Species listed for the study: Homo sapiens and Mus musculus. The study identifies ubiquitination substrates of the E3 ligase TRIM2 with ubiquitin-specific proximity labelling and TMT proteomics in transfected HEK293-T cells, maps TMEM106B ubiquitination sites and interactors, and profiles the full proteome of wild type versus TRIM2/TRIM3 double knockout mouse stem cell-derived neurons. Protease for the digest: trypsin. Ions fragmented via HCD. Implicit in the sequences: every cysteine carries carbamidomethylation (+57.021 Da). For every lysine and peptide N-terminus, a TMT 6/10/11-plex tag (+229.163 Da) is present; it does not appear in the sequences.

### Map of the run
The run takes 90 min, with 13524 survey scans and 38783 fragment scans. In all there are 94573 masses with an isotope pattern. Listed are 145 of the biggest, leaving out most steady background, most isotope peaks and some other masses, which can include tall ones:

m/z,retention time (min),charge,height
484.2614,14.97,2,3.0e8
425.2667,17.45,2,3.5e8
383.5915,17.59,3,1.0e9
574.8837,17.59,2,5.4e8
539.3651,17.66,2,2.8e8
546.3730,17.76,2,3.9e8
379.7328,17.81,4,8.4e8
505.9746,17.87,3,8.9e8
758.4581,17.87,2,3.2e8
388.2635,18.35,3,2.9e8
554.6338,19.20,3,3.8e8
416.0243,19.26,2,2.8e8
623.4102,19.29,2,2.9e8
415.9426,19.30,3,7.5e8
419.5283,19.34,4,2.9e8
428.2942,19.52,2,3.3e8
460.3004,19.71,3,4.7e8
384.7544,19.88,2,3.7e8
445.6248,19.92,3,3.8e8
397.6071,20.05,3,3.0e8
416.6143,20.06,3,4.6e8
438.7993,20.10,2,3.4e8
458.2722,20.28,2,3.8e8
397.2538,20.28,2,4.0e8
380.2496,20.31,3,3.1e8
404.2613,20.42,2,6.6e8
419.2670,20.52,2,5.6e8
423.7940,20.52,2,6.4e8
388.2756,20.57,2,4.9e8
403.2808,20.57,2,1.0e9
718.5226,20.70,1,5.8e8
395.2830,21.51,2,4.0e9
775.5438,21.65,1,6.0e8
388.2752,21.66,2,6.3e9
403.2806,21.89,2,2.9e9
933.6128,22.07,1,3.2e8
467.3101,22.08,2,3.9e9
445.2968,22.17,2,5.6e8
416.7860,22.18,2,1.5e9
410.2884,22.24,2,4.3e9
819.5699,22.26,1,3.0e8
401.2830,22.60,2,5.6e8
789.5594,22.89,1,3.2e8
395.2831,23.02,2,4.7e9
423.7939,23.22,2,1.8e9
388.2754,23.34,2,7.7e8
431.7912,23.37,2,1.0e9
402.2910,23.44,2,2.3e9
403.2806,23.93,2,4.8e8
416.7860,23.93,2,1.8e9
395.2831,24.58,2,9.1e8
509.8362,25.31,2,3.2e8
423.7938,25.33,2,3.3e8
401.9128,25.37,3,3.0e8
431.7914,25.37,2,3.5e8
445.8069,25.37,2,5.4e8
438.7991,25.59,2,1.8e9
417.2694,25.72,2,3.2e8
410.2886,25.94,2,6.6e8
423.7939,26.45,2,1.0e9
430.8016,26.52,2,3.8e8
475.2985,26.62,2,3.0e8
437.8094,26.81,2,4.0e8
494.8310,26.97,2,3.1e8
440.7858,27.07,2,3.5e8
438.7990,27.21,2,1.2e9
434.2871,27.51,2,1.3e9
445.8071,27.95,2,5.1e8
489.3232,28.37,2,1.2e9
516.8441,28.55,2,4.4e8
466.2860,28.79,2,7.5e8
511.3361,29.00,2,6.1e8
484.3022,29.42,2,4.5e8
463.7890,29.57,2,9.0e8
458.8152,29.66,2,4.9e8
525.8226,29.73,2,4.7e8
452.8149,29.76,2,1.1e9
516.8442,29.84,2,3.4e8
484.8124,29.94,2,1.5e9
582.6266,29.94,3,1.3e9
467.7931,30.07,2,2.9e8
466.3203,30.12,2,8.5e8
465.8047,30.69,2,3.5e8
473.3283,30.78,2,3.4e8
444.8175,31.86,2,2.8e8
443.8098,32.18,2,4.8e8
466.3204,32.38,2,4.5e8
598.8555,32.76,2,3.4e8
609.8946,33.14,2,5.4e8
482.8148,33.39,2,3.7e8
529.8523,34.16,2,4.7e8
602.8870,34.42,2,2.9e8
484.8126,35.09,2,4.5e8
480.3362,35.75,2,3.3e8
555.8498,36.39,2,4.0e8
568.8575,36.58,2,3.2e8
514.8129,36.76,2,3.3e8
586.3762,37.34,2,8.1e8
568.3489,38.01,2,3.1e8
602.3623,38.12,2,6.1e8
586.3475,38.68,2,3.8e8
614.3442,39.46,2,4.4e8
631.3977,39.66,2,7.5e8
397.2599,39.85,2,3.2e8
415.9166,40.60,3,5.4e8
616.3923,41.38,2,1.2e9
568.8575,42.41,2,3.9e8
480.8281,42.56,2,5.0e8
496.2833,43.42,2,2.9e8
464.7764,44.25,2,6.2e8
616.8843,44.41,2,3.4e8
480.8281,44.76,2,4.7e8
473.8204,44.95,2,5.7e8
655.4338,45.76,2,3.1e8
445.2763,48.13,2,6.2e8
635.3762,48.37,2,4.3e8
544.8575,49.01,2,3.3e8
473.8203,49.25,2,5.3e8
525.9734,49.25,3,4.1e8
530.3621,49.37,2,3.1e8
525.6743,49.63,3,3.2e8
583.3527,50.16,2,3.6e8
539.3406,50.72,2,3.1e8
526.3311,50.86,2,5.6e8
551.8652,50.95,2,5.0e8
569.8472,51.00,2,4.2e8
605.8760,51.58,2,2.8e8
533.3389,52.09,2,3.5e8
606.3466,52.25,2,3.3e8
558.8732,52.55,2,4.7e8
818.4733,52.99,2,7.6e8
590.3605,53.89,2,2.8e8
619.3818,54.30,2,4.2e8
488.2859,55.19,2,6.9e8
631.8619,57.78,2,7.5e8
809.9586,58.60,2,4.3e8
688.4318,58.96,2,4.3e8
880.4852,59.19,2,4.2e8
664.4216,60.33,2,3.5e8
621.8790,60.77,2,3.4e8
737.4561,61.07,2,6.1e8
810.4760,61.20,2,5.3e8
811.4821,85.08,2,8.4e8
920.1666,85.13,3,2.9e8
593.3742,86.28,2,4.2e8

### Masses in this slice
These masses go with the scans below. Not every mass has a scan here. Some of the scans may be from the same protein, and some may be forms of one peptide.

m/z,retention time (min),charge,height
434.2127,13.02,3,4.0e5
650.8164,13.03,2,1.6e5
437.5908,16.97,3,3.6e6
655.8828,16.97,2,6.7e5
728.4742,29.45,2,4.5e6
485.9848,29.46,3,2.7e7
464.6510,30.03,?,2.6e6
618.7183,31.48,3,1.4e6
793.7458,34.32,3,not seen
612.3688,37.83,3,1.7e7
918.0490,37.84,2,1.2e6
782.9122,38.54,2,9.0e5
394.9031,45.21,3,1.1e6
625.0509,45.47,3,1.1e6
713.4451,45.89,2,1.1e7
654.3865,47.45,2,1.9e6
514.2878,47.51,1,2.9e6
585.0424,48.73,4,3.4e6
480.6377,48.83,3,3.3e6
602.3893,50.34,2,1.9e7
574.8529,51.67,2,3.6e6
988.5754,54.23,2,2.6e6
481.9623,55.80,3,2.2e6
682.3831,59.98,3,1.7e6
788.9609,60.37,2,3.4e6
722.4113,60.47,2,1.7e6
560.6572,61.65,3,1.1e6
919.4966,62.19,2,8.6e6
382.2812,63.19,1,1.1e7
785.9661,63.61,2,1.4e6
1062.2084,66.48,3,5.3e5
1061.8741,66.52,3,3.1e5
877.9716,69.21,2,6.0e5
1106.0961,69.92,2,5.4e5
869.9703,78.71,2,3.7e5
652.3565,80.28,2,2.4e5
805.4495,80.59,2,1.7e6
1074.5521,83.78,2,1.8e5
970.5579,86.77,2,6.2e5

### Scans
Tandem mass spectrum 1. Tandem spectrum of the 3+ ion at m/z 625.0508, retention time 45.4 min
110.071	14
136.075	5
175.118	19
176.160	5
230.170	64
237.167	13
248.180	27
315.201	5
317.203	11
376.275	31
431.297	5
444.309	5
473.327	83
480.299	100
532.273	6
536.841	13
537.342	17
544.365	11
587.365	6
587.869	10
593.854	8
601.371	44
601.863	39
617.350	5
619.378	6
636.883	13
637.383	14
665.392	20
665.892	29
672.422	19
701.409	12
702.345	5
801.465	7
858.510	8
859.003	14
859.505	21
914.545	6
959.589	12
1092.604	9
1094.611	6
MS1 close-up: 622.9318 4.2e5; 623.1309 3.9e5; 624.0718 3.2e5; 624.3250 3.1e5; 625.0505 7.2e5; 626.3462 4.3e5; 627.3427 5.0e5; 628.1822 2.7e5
Fragment ions:
ion	m/z
y1 +K	376.28
y2 +P	473.33
y2(2+)	237.17
y3 +A	544.37
y5 +AG	672.42
y6 +E	801.47
y7 +L	914.55
b5	959.59
b5(2+)	480.30
b6(2+) +L	536.84
b8(2+) +EA	636.88
b9(2+) +G	665.39
p-NH3(3+)	619.38
cleaved tag	230.17
b6(2+) 13C	537.34
b8(2+) 13C	637.38
b9(2+) 13C	665.89
Ranking:
1. KLSGDLEAGAPK 99%

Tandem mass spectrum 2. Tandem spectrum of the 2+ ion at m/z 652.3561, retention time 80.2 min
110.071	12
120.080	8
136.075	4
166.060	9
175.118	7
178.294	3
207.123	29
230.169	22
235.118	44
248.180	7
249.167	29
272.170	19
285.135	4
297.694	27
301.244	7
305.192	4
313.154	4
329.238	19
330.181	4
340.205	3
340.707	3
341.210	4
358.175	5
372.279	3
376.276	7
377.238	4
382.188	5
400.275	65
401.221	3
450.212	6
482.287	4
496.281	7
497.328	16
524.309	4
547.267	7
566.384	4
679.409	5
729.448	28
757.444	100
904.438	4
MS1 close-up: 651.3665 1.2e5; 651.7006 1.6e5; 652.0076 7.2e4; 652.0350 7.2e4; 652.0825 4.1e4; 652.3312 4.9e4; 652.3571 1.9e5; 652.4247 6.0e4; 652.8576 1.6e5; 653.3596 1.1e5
Fragment ions:
ion	m/z
y2 +FF	313.15
y3 +H	450.21
y4 +P	547.27
y7 +PPY	904.44
b1 +V	329.24
b2 +A	400.28
b3 +P	497.33
b5 +PY	757.44
b7(2+) +PH	496.28
a1	301.24
a2	372.28
a5	729.45
internal PH-CO	207.12
internal PH	235.12
internal HF	285.14
internal PPY	358.18
internal PHF	382.19
H immonium	110.07
F immonium	120.08
Y immonium	136.08
cleaved tag	230.17
Ranking:
1. VAPPYPHFF 99%

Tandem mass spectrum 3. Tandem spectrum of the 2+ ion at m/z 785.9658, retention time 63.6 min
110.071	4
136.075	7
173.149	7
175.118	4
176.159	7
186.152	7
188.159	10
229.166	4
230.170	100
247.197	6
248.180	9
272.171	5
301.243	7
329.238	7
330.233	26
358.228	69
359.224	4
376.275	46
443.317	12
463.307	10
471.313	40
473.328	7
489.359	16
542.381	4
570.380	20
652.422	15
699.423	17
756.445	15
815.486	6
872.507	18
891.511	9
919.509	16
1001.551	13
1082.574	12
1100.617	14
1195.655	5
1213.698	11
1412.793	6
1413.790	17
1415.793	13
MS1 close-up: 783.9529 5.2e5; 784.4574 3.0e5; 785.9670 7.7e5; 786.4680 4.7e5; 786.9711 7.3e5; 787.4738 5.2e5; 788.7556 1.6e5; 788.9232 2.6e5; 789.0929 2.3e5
Fragment ions:
ion	m/z
y1 +K	376.28
y2 +L	489.36
y3 +Y	652.42
y4 +Y	815.49
y5 +G	872.51
y6 +E	1001.55
y7 +V	1100.62
y8 +I	1213.70
b1 +Q	358.23
b2 +I	471.31
b3 +V	570.38
b4 +E	699.42
b5 +G	756.45
b6 +Y	919.51
b7 +Y	1082.57
b8 +L	1195.66
a1	330.23
a2	443.32
a3	542.38
a6	891.51
Y immonium	136.08
cleaved tag	230.17
Ranking:
1. QIVEGYYLK 99%

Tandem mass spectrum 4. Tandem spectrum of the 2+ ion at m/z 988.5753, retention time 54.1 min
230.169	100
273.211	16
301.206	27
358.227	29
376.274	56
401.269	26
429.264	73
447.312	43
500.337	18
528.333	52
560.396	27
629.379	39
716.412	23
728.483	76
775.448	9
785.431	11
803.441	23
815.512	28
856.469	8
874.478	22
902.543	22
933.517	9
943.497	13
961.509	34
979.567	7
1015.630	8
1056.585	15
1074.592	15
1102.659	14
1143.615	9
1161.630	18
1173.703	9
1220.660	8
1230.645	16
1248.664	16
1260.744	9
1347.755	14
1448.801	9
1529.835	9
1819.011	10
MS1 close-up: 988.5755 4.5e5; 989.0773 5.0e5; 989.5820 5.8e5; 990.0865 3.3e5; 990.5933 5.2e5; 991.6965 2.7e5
Fragment ions:
ion	m/z
y1 +K	376.27
y2 +A	447.31
y3 +L	560.40
y5 +PA	728.48
y6 +S	815.51
y7 +S	902.54
y8 +L	1015.63
y9 +S	1102.66
y10 +A	1173.70
y11 +S	1260.74
y12 +S	1347.76
y13 +T	1448.80
b1 +A	301.21
b2 +G	358.23
b3 +A	429.26
b4 +V	528.33
b5 +T	629.38
b6 +S	716.41
b7 +S	803.44
b8 +A	874.48
b9 +S	961.51
b10 +L	1074.59
b11 +S	1161.63
b12 +S	1248.66
b15 +PAL	1529.84
b7-H2O	785.43
b8-H2O	856.47
b9-H2O	943.50
b10-H2O	1056.59
b11-H2O	1143.62
b12-H2O	1230.65
a1	273.21
a3	401.27
a4	500.34
a7	775.45
a9	933.52
a12	1220.66
p-H2O(2+)	979.57
cleaved tag	230.17
Ranking:
1. AGAVTSSASLSSPALAK 99%

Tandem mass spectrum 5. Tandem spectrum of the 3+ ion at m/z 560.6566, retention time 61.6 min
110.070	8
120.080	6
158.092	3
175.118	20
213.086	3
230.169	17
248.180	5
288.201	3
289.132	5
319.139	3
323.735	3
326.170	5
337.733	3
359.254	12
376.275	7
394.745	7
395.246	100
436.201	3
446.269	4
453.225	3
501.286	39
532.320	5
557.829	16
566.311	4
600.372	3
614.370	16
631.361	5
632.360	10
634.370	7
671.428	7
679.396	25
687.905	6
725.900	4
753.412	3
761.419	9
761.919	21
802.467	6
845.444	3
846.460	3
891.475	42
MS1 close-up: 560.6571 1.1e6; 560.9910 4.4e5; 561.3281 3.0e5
Fragment ions:
ion	m/z
y1 +R	175.12
y3 +FM	453.23
y4 +L	566.31
y5 +I	679.40
y7 +PD	891.48
b2(2+) +SK	337.73
b3(2+) +D	395.25
b5(2+) +PD	501.29
b6(2+) +I	557.83
b7(2+) +L	614.37
b8(2+) +F	687.91
y1-NH3	158.09
y2-NH3	289.13
y3-NH3	436.20
internal DP	213.09
internal PDI	326.17
F immonium	120.08
cleaved tag	230.17
Ranking:
1. SKDPDILFMR 99%

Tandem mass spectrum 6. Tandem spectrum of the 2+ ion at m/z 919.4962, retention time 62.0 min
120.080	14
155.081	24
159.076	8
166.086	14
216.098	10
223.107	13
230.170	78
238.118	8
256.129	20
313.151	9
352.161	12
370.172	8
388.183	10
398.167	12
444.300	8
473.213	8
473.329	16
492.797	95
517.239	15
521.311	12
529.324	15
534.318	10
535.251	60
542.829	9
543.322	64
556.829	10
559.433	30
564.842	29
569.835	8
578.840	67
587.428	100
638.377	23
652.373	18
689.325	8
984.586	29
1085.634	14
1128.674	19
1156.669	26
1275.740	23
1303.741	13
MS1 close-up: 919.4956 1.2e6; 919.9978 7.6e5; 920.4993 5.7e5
Fragment ions:
ion	m/z
y1 +F	166.09
y2 +G	223.11
y6	535.25
b1 +K	587.43
b6	984.59
b7 +T	1085.63
b7(2+)	543.32
b8 +A	1156.67
b8(2+)	578.84
b9 +F	1303.74
b9(2+)	652.37
y6-H2O	517.24
b7-H2O(2+)	534.32
b8-H2O(2+)	569.84
a1	559.43
a8	1128.67
a9	1275.74
internal PG	155.08
internal GT	159.08
internal GTG	216.10
internal PGT-H2O	238.12
internal PGT	256.13
internal PGTG	313.15
internal PGTGG	370.17
internal PGAGD	398.17
F immonium	120.08
cleaved tag	230.17
Ranking:
1. KPGAGDTAFPGTGGF 99%

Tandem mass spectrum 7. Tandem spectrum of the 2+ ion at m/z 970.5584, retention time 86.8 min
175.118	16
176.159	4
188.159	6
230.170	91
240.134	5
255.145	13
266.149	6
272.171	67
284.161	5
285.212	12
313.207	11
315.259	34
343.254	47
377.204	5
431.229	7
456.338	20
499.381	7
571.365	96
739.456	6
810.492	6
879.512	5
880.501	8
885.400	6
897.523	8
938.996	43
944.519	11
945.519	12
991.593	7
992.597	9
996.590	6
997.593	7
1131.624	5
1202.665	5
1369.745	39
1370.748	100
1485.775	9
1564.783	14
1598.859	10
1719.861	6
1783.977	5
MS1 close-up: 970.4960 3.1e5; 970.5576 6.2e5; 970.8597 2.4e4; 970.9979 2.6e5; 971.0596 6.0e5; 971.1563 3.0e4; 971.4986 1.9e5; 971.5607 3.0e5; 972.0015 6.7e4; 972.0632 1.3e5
Fragment ions:
ion	m/z
y1 +R	175.12
y2 +P	272.17
y8	944.52
y13	1369.75
b1 +I	343.25
b2 +L	456.34
b3 +D	571.37
b5 +PA	739.46
b6 +A	810.49
b7 +S	897.52
b8 +V	996.59
y2-NH3	255.15
b7-H2O	879.51
a1	315.26
internal PAA	240.13
internal SVP-H2O	266.15
internal SVP	284.16
internal PSVF	431.23
cleaved tag	230.17
y8 13C	945.52
b8 13C	997.59
Ranking:
1. ILDPAASVPSVFIEPR 99%

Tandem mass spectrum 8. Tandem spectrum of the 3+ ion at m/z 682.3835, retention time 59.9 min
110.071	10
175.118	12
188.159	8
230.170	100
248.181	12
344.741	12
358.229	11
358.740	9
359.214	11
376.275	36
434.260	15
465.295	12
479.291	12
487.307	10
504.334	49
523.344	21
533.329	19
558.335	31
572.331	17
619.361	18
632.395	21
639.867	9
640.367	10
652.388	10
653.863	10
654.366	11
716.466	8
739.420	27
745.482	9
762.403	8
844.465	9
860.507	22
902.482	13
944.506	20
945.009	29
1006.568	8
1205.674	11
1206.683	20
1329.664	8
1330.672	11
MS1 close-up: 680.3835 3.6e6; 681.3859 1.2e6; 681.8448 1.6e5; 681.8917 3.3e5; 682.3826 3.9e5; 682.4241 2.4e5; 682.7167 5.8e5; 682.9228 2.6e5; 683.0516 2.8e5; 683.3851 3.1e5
Fragment ions:
ion	m/z
y1 +K	376.28
y2 +F	523.34
y3 +E	652.39
y4 +S	739.42
y5 +Y	902.48
y9	1329.66
b1 +E	359.21
b2 +K	716.47
b2(2+)	358.74
b5(2+) +PGS	479.29
b6(2+) +W	572.33
b7(2+) +Y	653.86
cleaved tag	230.17
b7(2+) 13C	654.37
y9 13C	1330.67
Ranking:
1. EKPGSWYSEFK 99%

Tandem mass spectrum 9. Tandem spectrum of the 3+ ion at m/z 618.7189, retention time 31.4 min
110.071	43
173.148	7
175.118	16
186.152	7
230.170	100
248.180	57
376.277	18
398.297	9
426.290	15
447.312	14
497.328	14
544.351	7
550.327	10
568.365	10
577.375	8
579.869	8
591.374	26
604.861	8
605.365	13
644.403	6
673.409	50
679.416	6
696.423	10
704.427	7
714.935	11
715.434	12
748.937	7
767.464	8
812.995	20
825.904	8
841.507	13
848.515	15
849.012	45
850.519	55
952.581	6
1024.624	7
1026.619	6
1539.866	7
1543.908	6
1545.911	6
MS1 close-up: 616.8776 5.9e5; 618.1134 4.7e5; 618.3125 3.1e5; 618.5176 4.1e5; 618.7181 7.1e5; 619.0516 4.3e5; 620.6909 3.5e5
Fragment ions:
ion	m/z
y1 +K	376.28
y2 +A	447.31
y4 +PE	673.41
y6(2+) +GK	544.35
y7(2+) +A	579.87
y9(2+) +AQ	679.42
y10(2+) +A	714.94
b2 +PV	426.29
b3 +A	497.33
b4 +A	568.37
b5 +Q	696.42
b6 +A	767.46
b8(2+) +GK	591.37
b10(2+) +PE	704.43
a2	398.30
cleaved tag	230.17
y10(2+) 13C	715.43
Ranking:
1. PVAAQAGKPEAK 99%

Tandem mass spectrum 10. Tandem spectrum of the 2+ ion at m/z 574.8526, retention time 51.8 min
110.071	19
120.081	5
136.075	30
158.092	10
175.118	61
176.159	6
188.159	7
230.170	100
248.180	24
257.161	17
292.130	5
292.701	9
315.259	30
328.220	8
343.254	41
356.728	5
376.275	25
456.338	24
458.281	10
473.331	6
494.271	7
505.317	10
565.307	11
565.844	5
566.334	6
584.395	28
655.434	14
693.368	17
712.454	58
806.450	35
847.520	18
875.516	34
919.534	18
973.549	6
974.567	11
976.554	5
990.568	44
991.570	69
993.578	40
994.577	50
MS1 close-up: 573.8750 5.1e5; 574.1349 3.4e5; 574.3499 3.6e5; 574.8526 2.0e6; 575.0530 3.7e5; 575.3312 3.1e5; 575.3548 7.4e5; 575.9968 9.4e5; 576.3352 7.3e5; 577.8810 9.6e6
Fragment ions:
ion	m/z
y1 +R	175.12
y4 +GYV	494.27
y5 +A	565.31
y6 +Q	693.37
y7 +L	806.45
b1 +L	343.25
b2 +L	456.34
b3 +Q	584.40
b4 +A	655.43
b5 +G	712.45
b6 +Y	875.52
y1-NH3	158.09
y2-NH3	257.16
a1	315.26
a6	847.52
p-H2O(2+)	565.84
p-NH3(2+)	566.33
internal AGY	292.13
Y immonium	136.08
cleaved tag	230.17
Ranking:
1. LLQAGYVR 99%

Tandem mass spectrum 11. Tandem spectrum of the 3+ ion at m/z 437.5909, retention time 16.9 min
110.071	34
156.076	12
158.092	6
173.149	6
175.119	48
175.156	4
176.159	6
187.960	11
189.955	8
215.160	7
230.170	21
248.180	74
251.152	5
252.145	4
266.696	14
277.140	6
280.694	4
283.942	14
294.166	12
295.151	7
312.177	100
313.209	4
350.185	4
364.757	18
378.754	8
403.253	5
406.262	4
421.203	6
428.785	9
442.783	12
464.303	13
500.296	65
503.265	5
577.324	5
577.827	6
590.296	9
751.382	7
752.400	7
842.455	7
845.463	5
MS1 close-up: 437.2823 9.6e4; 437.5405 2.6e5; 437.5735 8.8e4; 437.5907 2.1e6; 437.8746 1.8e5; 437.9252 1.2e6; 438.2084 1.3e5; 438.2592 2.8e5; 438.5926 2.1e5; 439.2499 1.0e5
Fragment ions:
ion	m/z
y1 +R	175.12
y2 +H	312.18
b4(2+)	442.78
b5(2+) +D	500.30
y1-NH3	158.09
y2-H2O	294.17
y2-NH3	295.15
H immonium	110.07
cleaved tag	230.17
Ranking:
1. AKPEDHR 85%

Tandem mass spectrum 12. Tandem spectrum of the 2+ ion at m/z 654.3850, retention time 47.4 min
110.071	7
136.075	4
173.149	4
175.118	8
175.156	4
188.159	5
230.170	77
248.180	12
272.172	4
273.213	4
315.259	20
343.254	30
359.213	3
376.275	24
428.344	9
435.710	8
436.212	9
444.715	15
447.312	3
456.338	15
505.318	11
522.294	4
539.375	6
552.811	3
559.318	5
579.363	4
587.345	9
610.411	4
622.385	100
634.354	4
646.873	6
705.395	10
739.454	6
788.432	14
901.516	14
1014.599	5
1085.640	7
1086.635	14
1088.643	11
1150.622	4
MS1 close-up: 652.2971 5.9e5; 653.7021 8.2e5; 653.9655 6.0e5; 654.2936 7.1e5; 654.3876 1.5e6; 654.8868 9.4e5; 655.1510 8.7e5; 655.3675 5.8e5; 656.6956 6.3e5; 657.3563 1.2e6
Fragment ions:
ion	m/z
y1 +K	376.28
y2 +E	505.32
y3 +E	634.35
y4 +A	705.40
b1 +L	343.25
b2 +I	456.34
y5-CH4SO	788.43
y6-CH4SO	901.52
b3-CH4SO	539.38
b4-CH4SO	610.41
b5-CH4SO	739.45
a1	315.26
a2	428.34
p-CH4SO(2+)	622.39
cleaved tag	230.17
Ranking:
1. LIM[+15.9949]AEEK 95%

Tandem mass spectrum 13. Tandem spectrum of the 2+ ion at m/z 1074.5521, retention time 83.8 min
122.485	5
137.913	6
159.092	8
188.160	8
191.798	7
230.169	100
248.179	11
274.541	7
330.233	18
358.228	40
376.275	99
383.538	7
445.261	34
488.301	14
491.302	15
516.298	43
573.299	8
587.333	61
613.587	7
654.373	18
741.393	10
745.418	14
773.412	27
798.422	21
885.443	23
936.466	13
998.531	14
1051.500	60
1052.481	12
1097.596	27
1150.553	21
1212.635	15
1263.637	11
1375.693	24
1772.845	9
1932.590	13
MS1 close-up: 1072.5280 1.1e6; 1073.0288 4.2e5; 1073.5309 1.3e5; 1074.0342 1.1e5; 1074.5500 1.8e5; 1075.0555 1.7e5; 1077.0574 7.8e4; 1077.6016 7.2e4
Fragment ions:
ion	m/z
y1 +K	376.28
y2 +D	491.30
y3 +Y	654.37
y4 +S	741.39
y5 +G	798.42
y6 +S	885.44
y7 +L	998.53
y8 +V	1097.60
y9 +D	1212.64
y10 +Y	1375.69
b1 +Q	358.23
b2 +S	445.26
b3 +A	516.30
b4 +A	587.33
b5 +W	773.41
b6 +Y	936.47
b7 +D	1051.50
b8 +V	1150.55
b9 +L	1263.64
b14	1772.85
a1	330.23
a3	488.30
a5	745.42
W immonium	159.09
cleaved tag	230.17
Ranking:
1. QSAAWYDVLSGSYDK 99%

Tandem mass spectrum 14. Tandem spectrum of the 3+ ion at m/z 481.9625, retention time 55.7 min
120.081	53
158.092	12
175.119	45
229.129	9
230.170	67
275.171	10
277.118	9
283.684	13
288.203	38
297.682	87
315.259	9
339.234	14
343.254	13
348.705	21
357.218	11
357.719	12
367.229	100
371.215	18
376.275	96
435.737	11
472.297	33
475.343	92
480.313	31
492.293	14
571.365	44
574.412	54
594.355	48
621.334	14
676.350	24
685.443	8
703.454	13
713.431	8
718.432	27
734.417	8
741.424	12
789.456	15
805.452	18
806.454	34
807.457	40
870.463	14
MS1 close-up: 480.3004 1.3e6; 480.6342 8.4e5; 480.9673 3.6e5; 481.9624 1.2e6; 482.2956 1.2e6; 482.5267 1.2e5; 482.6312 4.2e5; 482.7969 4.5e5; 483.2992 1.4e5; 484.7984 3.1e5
Fragment ions:
ion	m/z
y1 +K	376.28
y2 +V	475.34
y3 +V	574.41
y4 +E	703.45
b1 +H	367.23
b2 +I	480.31
b3 +N	594.36
b3(2+)	297.68
b4 +F	741.42
b4(2+)	371.22
b5 +E	870.46
b5(2+)	435.74
y4-H2O	685.44
a1	339.23
a4	713.43
internal FE	277.12
F immonium	120.08
cleaved tag	230.17
Ranking:
1. HINFEVVK 99%

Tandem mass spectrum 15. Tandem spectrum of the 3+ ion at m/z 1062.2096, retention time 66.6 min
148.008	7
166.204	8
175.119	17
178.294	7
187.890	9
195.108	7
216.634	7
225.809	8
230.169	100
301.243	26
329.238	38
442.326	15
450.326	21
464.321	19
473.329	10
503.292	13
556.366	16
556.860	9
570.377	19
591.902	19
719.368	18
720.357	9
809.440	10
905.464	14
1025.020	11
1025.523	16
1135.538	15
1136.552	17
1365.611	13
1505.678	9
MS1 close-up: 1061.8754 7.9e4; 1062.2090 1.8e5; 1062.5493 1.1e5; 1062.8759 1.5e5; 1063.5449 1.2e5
Fragment ions:
ion	m/z
y1 +R	175.12
y4 +SLQ	503.29
y6 +SE	719.37
y8 +SV	905.46
y10 +ET	1135.54
y12 +DD	1365.61
b1 +V	329.24
b2 +L	442.33
b3 +Q	570.38
b4(2+) +K	464.32
b6(2+) +PS	556.37
b15(2+)	1025.02
a1	301.24
cleaved tag	230.17
b15(2+) 13C	1025.52
y10 13C	1136.55
Ranking:
1. VLQKPSVFGSDSDDDETSVSESLQR as its M+1 isotope 90%

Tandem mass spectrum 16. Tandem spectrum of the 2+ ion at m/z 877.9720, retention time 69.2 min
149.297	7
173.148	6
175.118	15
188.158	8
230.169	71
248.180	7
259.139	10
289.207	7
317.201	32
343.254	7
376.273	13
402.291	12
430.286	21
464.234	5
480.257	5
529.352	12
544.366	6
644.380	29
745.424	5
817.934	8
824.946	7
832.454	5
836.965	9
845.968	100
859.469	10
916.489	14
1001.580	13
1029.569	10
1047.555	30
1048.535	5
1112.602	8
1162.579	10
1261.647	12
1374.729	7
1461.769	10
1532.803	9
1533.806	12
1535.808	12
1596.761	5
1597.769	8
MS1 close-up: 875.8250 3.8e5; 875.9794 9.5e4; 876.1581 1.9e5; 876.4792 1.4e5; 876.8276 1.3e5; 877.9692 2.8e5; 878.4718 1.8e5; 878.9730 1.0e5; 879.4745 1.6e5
Fragment ions:
ion	m/z
y1 +R	175.12
y4 +FGT	480.26
b1 +S	317.20
b2 +I	430.29
b3 +V	529.35
b4 +D	644.38
b5 +T	745.42
b6 +N	859.47
b7 +G	916.49
b8 +I	1029.57
y2-NH3	259.14
y10-CH4SO	1047.56
y11-CH4SO	1162.58
y12-CH4SO	1261.65
y13-CH4SO	1374.73
b12-H2O	1461.77
a1	289.21
a2	402.29
a8	1001.58
p-CH4SO(2+)	845.97
cleaved tag	230.17
Ranking:
1. SIVDTNGIM[+15.9949]VFGTR 99%

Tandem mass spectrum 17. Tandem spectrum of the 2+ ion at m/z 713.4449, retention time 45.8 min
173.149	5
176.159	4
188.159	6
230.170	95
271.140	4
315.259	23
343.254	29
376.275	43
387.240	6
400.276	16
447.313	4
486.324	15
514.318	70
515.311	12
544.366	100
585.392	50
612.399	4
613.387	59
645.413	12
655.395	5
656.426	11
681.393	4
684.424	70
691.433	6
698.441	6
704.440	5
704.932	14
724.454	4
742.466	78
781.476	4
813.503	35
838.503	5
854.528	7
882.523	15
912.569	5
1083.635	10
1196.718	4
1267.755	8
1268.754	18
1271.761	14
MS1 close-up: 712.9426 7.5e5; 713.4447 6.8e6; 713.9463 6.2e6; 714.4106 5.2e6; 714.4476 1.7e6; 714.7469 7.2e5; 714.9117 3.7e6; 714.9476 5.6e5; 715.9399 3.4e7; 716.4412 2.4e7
Fragment ions:
ion	m/z
y1 +K	376.28
y2 +A	447.31
y3 +P	544.37
y4 +T	645.41
y5 +P	742.47
y6 +A	813.50
y7 +V	912.57
y9 +GN	1083.64
b1 +L	343.25
b2 +G	400.28
b3 +N	514.32
b4 +V	613.39
b5 +A	684.42
b6 +P	781.48
b7 +T	882.52
y5-H2O	724.45
a1	315.26
a3	486.32
a4	585.39
a5	656.43
a7	854.53
p-H2O(2+)	704.44
p-NH3(2+)	704.93
internal GNV	271.14
cleaved tag	230.17
Ranking:
1. LGNVAPTPAK 99%

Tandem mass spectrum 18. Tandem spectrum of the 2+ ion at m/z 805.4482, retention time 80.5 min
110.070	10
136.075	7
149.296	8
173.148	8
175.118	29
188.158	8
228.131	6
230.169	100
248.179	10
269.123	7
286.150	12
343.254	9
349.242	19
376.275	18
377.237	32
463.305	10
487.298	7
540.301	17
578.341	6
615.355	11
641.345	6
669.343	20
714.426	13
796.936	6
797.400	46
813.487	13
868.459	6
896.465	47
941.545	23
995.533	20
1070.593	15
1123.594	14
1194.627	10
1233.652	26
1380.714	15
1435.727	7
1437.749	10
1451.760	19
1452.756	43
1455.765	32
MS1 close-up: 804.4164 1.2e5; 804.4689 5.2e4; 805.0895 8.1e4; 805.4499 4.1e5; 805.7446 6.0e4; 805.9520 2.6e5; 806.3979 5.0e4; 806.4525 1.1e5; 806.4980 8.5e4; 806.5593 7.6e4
Fragment ions:
ion	m/z
y1 +R	175.12
y4 +AIQ	487.30
y5 +Q	615.36
y6 +V	714.43
y7 +V	813.49
y8 +Q	941.55
y9 +E	1070.59
y10 +Y	1233.65
b1 +F	377.24
b2 +Y	540.30
b3 +E	669.34
b4 +Q	797.40
b5 +V	896.47
b6 +V	995.53
b7 +Q	1123.59
b8 +A	1194.63
y2-NH3	286.15
a1	349.24
a3	641.35
p-NH3(2+)	796.94
internal QV	228.13
Y immonium	136.08
cleaved tag	230.17
Ranking:
1. FYEQVVQAIQR 99%

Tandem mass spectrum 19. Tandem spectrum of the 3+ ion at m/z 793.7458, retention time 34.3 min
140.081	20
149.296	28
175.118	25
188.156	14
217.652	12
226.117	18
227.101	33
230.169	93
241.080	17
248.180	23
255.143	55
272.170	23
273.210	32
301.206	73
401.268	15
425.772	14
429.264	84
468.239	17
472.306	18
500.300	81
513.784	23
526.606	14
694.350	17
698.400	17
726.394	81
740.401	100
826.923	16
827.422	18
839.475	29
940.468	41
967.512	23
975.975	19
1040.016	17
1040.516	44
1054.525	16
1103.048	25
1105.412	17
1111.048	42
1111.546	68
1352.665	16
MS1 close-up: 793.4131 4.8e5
Fragment ions:
ion	m/z
y1 +R	175.12
y2 +P	272.17
y8	740.40
y15(2+)	826.92
b1 +A	301.21
b2 +Q	429.26
b3 +A	500.30
b5 +PE	726.39
b6 +L	839.48
y2-NH3	255.14
a1	273.21
a2	401.27
a3	472.31
a5	698.40
internal PGA	226.12
internal PE	227.10
cleaved tag	230.17
y15(2+) 13C	827.42
Ranking:
1. AQAPELQQEEERPGAVGSPR as its M+1 isotope 45%
2. AQAPELQQ[+0.9840]EEERPGAVGSPR 25%
3. AQAPELQ[+0.9840]QEEERPGAVGSPR 15%

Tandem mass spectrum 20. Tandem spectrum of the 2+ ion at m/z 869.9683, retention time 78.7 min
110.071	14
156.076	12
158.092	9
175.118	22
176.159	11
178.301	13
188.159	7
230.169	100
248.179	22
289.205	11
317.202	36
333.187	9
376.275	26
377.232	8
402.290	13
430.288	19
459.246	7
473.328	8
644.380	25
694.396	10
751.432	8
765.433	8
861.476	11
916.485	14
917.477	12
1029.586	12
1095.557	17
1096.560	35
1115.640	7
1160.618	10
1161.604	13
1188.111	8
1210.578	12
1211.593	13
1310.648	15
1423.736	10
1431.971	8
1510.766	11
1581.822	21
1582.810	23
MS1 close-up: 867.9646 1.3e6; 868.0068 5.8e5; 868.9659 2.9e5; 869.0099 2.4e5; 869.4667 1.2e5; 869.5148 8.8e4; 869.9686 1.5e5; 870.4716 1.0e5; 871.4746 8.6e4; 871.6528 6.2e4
Compared with scan 16, the neutral mass is about 16.01 Da lighter. Shared peaks include scan 16's b1, b2, b4, b7, b8 and y1.
Fragment ions:
ion	m/z
y1 +R	175.12
y3 +GT	333.19
y10	1095.56
y11 +D	1210.58
b1 +S	317.20
b2 +I	430.29
b4 +VD	644.38
b7 +TNG	916.49
b8 +I	1029.59
b9 +M	1160.62
y1-NH3	158.09
a1	289.21
a2	402.29
cleaved tag	230.17
Ranking:
1. SIVDTNGIMVFGTR 99%

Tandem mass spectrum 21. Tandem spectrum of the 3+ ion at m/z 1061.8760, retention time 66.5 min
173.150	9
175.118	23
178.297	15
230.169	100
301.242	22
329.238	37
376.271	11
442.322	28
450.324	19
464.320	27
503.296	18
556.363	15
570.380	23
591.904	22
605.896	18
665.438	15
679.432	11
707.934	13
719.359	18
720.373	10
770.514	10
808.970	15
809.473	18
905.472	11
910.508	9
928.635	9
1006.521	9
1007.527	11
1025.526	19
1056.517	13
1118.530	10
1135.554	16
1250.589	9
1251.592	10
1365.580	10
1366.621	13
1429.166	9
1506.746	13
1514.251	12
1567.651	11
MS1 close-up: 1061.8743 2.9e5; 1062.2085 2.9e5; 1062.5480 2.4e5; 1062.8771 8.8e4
Fragment ions:
ion	m/z
y1 +R	175.12
y4 +SLQ	503.30
y6 +SE	719.36
y8 +SV	905.47
y9 +T	1006.52
y10 +E	1135.55
y11 +D	1250.59
y14 +SDD	1567.65
b1 +V	329.24
b2 +L	442.32
b3 +Q	570.38
b4(2+) +K	464.32
b6(2+) +PS	556.36
b7(2+) +V	605.90
b8(2+) +F	679.43
b9(2+) +G	707.93
b11(2+) +SD	808.97
y10-NH3	1118.53
a1	301.24
cleaved tag	230.17
b11(2+) 13C	809.47
y9 13C	1007.53
y11 13C	1251.59
Ranking:
1. VLQKPSVFGSDSDDDETSVSESLQR 99%

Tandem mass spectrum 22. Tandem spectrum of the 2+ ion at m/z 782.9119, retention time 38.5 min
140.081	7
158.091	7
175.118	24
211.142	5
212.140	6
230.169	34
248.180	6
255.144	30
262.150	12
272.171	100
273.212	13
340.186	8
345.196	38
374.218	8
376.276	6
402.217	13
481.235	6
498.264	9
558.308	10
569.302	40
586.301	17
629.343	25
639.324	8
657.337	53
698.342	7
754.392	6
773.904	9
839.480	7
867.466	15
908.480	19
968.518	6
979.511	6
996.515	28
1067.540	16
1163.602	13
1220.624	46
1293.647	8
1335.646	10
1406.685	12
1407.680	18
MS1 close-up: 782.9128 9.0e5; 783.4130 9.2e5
Fragment ions:
ion	m/z
y1 +R	175.12
y2 +P	272.17
y4 +PE	498.26
y5 +A	569.30
y6 +E	698.34
y8 +PL	908.48
y9 +A	979.51
y11 +PS	1163.60
y12 +G	1220.62
b1 +D	345.20
b2 +G	402.22
b4 +PS	586.30
b5 +A	657.34
b6 +P	754.39
b7 +L	867.47
b8 +E	996.52
b11 +APE	1293.65
y1-NH3	158.09
y2-NH3	255.14
y4-NH3	481.24
b5-H2O	639.32
a2	374.22
a4	558.31
a5	629.34
a7	839.48
a8	968.52
p-H2O(2+)	773.90
internal PL	211.14
internal PLE	340.19
cleaved tag	230.17
Ranking:
1. DGPSAPLEAPEPR 99%

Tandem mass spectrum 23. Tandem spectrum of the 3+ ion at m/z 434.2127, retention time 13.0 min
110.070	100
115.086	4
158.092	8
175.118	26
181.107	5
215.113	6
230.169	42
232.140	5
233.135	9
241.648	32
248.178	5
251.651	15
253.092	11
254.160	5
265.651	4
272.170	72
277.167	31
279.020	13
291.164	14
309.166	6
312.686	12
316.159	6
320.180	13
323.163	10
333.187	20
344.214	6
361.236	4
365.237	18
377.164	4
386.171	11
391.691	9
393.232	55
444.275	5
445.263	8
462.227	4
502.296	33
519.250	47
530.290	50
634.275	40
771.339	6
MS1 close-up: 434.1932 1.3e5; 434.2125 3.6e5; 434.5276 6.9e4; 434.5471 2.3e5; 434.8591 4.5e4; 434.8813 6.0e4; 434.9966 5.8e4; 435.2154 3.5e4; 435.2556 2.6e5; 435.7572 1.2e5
Fragment ions:
ion	m/z
y1 +R	175.12
y2 +G	232.14
y3 +T	333.19
y4 +E	462.23
y5 +G	519.25
y6 +D	634.28
y7 +H	771.34
y7(2+)	386.17
b1 +Y	393.23
b2 +H	530.29
b2(2+)	265.65
b4(2+) +HD	391.69
y1-NH3	158.09
y2-NH3	215.11
y3-NH3	316.16
y7-H2O(2+)	377.16
a1	365.24
a2	502.30
internal HD	253.09
H immonium	110.07
cleaved tag	230.17
Ranking:
1. YHHDGETGR 99%

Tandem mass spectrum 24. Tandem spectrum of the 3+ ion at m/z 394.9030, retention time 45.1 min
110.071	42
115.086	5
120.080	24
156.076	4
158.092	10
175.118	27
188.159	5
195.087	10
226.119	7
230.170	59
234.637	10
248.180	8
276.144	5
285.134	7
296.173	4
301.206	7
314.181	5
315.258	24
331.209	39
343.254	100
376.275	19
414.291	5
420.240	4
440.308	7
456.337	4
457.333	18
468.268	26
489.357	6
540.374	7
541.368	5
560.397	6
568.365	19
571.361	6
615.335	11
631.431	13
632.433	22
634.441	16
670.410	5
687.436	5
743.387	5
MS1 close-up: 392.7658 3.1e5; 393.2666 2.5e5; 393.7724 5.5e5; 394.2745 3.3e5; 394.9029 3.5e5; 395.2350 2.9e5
Fragment ions:
ion	m/z
y1 +R	175.12
y3 +GV	331.21
y4 +H	468.27
y4(2+)	234.64
y5 +F	615.34
b1 +L	343.25
b2 +P	440.31
b3 +Q	568.37
y1-NH3	158.09
y3-NH3	314.18
a1	315.26
a3	540.37
internal HG	195.09
internal PQ	226.12
internal FH	285.13
H immonium	110.07
F immonium	120.08
cleaved tag	230.17
Ranking:
1. LPQFHGVR 99%

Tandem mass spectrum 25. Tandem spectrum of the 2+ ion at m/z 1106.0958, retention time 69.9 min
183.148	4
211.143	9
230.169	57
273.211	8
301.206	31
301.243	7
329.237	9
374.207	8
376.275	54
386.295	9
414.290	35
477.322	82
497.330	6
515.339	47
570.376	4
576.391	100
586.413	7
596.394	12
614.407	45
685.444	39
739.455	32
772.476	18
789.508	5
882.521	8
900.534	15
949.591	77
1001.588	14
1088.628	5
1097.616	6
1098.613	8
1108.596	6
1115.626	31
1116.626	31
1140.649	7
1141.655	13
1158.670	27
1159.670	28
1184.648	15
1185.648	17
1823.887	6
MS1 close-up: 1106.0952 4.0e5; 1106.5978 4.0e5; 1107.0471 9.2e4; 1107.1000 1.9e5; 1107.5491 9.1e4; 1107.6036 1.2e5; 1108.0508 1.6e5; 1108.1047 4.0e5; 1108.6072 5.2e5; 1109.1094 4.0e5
Fragment ions: no assignments
Ranking: unidentified

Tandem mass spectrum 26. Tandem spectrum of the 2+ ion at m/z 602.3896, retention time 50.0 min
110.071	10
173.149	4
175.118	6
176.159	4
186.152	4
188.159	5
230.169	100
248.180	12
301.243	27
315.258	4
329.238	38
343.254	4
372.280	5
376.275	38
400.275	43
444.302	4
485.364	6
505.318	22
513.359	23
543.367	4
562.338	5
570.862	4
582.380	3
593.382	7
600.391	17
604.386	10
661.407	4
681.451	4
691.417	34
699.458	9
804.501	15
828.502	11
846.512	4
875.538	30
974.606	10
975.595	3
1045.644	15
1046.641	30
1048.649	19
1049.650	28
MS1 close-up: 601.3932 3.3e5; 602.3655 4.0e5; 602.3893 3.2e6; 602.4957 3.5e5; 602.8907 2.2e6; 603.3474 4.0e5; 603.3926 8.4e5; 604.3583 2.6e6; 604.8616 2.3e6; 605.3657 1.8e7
Fragment ions:
ion	m/z
y1 +K	376.28
y2 +E	505.32
y3 +V	604.39
y4 +S	691.42
y5 +I	804.50
y6 +A	875.54
b1 +V	329.24
b2 +A	400.28
b3 +I	513.36
b4 +S	600.39
b5 +V	699.46
b6 +E	828.50
b4-H2O	582.38
b5-H2O	681.45
a1	301.24
a2	372.28
a3	485.36
p-H2O(2+)	593.38
cleaved tag	230.17
Ranking:
1. VAISVEK 98%

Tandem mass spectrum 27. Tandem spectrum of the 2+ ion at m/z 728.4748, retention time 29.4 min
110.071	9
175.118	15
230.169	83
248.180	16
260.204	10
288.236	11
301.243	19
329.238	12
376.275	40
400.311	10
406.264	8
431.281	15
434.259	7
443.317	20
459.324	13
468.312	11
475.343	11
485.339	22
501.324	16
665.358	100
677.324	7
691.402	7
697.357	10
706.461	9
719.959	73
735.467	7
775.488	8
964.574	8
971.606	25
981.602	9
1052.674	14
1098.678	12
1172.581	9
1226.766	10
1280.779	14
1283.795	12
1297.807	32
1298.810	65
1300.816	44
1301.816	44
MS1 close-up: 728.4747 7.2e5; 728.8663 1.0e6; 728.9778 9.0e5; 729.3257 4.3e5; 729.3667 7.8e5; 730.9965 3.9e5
Fragment ions:
ion	m/z
y1 +K	376.28
y2 +V	475.34
y5 +ATQ	775.49
y7 +PV	971.61
b1 +V	329.24
b2 +R	485.34
b7	981.60
b2-NH3	468.31
b5-NH3	735.47
b7-NH3	964.57
a1	301.24
p-NH3(2+)	719.96
cleaved tag	230.17
Ranking:
1. VRPVATQVK 99%

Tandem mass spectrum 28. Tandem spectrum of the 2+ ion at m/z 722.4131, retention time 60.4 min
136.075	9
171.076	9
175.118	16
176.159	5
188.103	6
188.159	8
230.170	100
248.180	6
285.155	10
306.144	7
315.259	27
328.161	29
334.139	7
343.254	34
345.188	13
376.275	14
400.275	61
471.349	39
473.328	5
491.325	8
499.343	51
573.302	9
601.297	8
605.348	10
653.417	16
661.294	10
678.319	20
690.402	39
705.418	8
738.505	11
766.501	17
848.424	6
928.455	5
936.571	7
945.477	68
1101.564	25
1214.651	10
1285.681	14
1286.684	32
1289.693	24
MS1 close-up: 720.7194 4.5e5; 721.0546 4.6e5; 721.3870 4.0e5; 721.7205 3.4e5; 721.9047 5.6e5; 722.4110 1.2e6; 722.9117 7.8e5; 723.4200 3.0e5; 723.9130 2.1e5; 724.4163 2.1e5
Fragment ions:
ion	m/z
y1 +R	175.12
y3 +P[+15.9949]G	345.19
y6 +P[+15.9949]GY	678.32
y8 +GL	848.42
y9 +P	945.48
y11 +GV	1101.56
b1 +L	343.25
b2 +G	400.28
b3 +V	499.34
b5 +PG	653.42
b6 +L	766.50
b8 +P[+15.9949]G	936.57
y3-NH3	328.16
y6-NH3	661.29
y9-NH3	928.46
a1	315.26
a3	471.35
a6	738.51
internal P[+15.9949]G	171.08
internal P[+15.9949]GY	334.14
internal PGLP[+15.9949]GY	601.30
Y immonium	136.08
cleaved tag	230.17
Ranking:
1. LGVPGLP[+15.9949]GYP[+15.9949]GR 75%

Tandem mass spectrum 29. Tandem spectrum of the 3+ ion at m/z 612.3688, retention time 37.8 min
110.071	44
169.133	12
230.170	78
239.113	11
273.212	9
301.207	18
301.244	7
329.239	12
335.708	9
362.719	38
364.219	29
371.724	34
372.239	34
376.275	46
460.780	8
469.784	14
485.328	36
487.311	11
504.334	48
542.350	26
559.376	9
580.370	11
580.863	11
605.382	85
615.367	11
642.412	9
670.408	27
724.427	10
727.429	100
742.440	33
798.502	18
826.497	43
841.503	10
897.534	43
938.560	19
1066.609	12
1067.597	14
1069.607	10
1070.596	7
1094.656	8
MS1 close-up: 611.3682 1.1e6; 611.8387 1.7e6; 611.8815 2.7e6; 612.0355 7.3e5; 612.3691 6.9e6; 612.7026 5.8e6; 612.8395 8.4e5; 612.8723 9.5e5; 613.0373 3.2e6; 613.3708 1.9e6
Fragment ions:
ion	m/z
y1 +K	376.28
y2 +Q	504.33
y3 +T	605.38
y4 +H	742.44
y4(2+)	371.72
y5 +V	841.50
y6 +P	938.56
y6(2+)	469.78
b1 +A	301.21
b3 +AL	485.33
b4 +G	542.35
b5 +Q	670.41
b6 +G	727.43
b7 +V	826.50
b8 +A	897.53
y2-NH3	487.31
y4-H2O	724.43
y4-H2O(2+)	362.72
y6-H2O(2+)	460.78
a1	273.21
a5	642.41
a7	798.50
internal HT	239.11
H immonium	110.07
cleaved tag	230.17
Ranking:
1. AALGQGVAPVHTQK 99%

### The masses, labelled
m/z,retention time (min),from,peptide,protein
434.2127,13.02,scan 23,YHHDGETGR,Msto1
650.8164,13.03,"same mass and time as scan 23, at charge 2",YHHDGETGR,Msto1
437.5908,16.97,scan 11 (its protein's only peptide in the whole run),AKPEDHR,Mink1 (rests on one peptide)
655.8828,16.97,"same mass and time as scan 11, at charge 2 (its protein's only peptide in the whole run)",AKPEDHR,Mink1 (rests on one peptide)
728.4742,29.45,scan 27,VRPVATQVK,Tcof1
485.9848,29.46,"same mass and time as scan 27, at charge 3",VRPVATQVK,Tcof1
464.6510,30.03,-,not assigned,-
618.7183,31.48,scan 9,PVAAQAGKPEAK,Tcof1
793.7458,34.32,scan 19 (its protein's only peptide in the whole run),AQAPELQQEEERPGAVGSPR as its M+1 isotope (modification uncertain),Iqsec3 (rests on one peptide)
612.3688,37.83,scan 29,AALGQGVAPVHTQK,Tcof1
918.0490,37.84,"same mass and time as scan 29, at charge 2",AALGQGVAPVHTQK,Tcof1
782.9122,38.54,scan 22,DGPSAPLEAPEPR,Mapk7
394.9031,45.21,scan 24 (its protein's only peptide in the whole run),LPQFHGVR,Ormdl2 (rests on one peptide)
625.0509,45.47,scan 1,KLSGDLEAGAPK,Tcof1
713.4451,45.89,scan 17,LGNVAPTPAK,Tcof1
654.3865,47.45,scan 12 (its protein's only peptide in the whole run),LIM[+15.9949]AEEK,HADHB (or a close relative) (rests on one peptide)
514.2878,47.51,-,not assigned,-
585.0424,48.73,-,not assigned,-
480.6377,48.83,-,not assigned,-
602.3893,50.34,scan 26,VAISVEK,Col11a1
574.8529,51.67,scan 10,LLQAGYVR,Tcof1
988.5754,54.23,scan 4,AGAVTSSASLSSPALAK,Tcof1
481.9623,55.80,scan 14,HINFEVVK,Pelo
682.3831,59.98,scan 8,EKPGSWYSEFK,Col11a1
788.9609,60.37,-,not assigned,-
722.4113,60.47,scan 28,LGVPGLP[+15.9949]GYP[+15.9949]GR (uncertain),"Col11a1 (or a close relative), if the peptide is right"
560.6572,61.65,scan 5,SKDPDILFMR,RASA1
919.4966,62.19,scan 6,KPGAGDTAFPGTGGF,Rbm14
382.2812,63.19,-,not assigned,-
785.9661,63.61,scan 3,QIVEGYYLK,RASA1
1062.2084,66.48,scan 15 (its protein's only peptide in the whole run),VLQKPSVFGSDSDDDETSVSESLQR as its M+1 isotope,Nsrp1 (rests on one peptide)
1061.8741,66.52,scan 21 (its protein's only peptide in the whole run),VLQKPSVFGSDSDDDETSVSESLQR,Nsrp1 (rests on one peptide)
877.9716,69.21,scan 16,SIVDTNGIM[+15.9949]VFGTR,Col11a1
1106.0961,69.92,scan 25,not assigned,-
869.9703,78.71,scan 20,SIVDTNGIMVFGTR,Col11a1
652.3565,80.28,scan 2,VAPPYPHFF,Msto1
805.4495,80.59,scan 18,FYEQVVQAIQR,Pelo
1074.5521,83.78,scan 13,QSAAWYDVLSGSYDK,Col11a1
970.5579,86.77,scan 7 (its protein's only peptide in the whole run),ILDPAASVPSVFIEPR,Kiaa1549 (rests on one peptide)

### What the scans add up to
- Scans 1, 4, 9, 10, 17, 27 and 29: 7 peptides of Treacle protein (Tcof1, O08784). These scans cover residues 18-25, 242-251, 401-412, 513-521, 582-598, 636-649 and 1189-1200 of its 1320 residues.
- Scans 2 and 23: 2 peptides of Protein misato homolog 1 (Msto1, Q2YDW2). These scans cover residues 169-177 and 460-468 of its 556 residues.
- Scans 3 and 5: 2 peptides of Ras GTPase-activating protein 1 (RASA1, P20936, Homo sapiens). These scans cover residues 430-438 and 665-674 of its 1047 residues.
- Scans 8, 13, 16, 20 and 26: 4 peptides of Collagen alpha-1(XI) chain (Col11a1, Q61245). These scans cover residues 166-172, 195-208, 1664-1674 and 1714-1728 of its 1804 residues. Scan 28 may belong here too.
- Scans 14 and 18: 2 peptides of Protein pelota homolog (Pelo, Q80X73). These scans cover residues 185-203 of its 385 residues.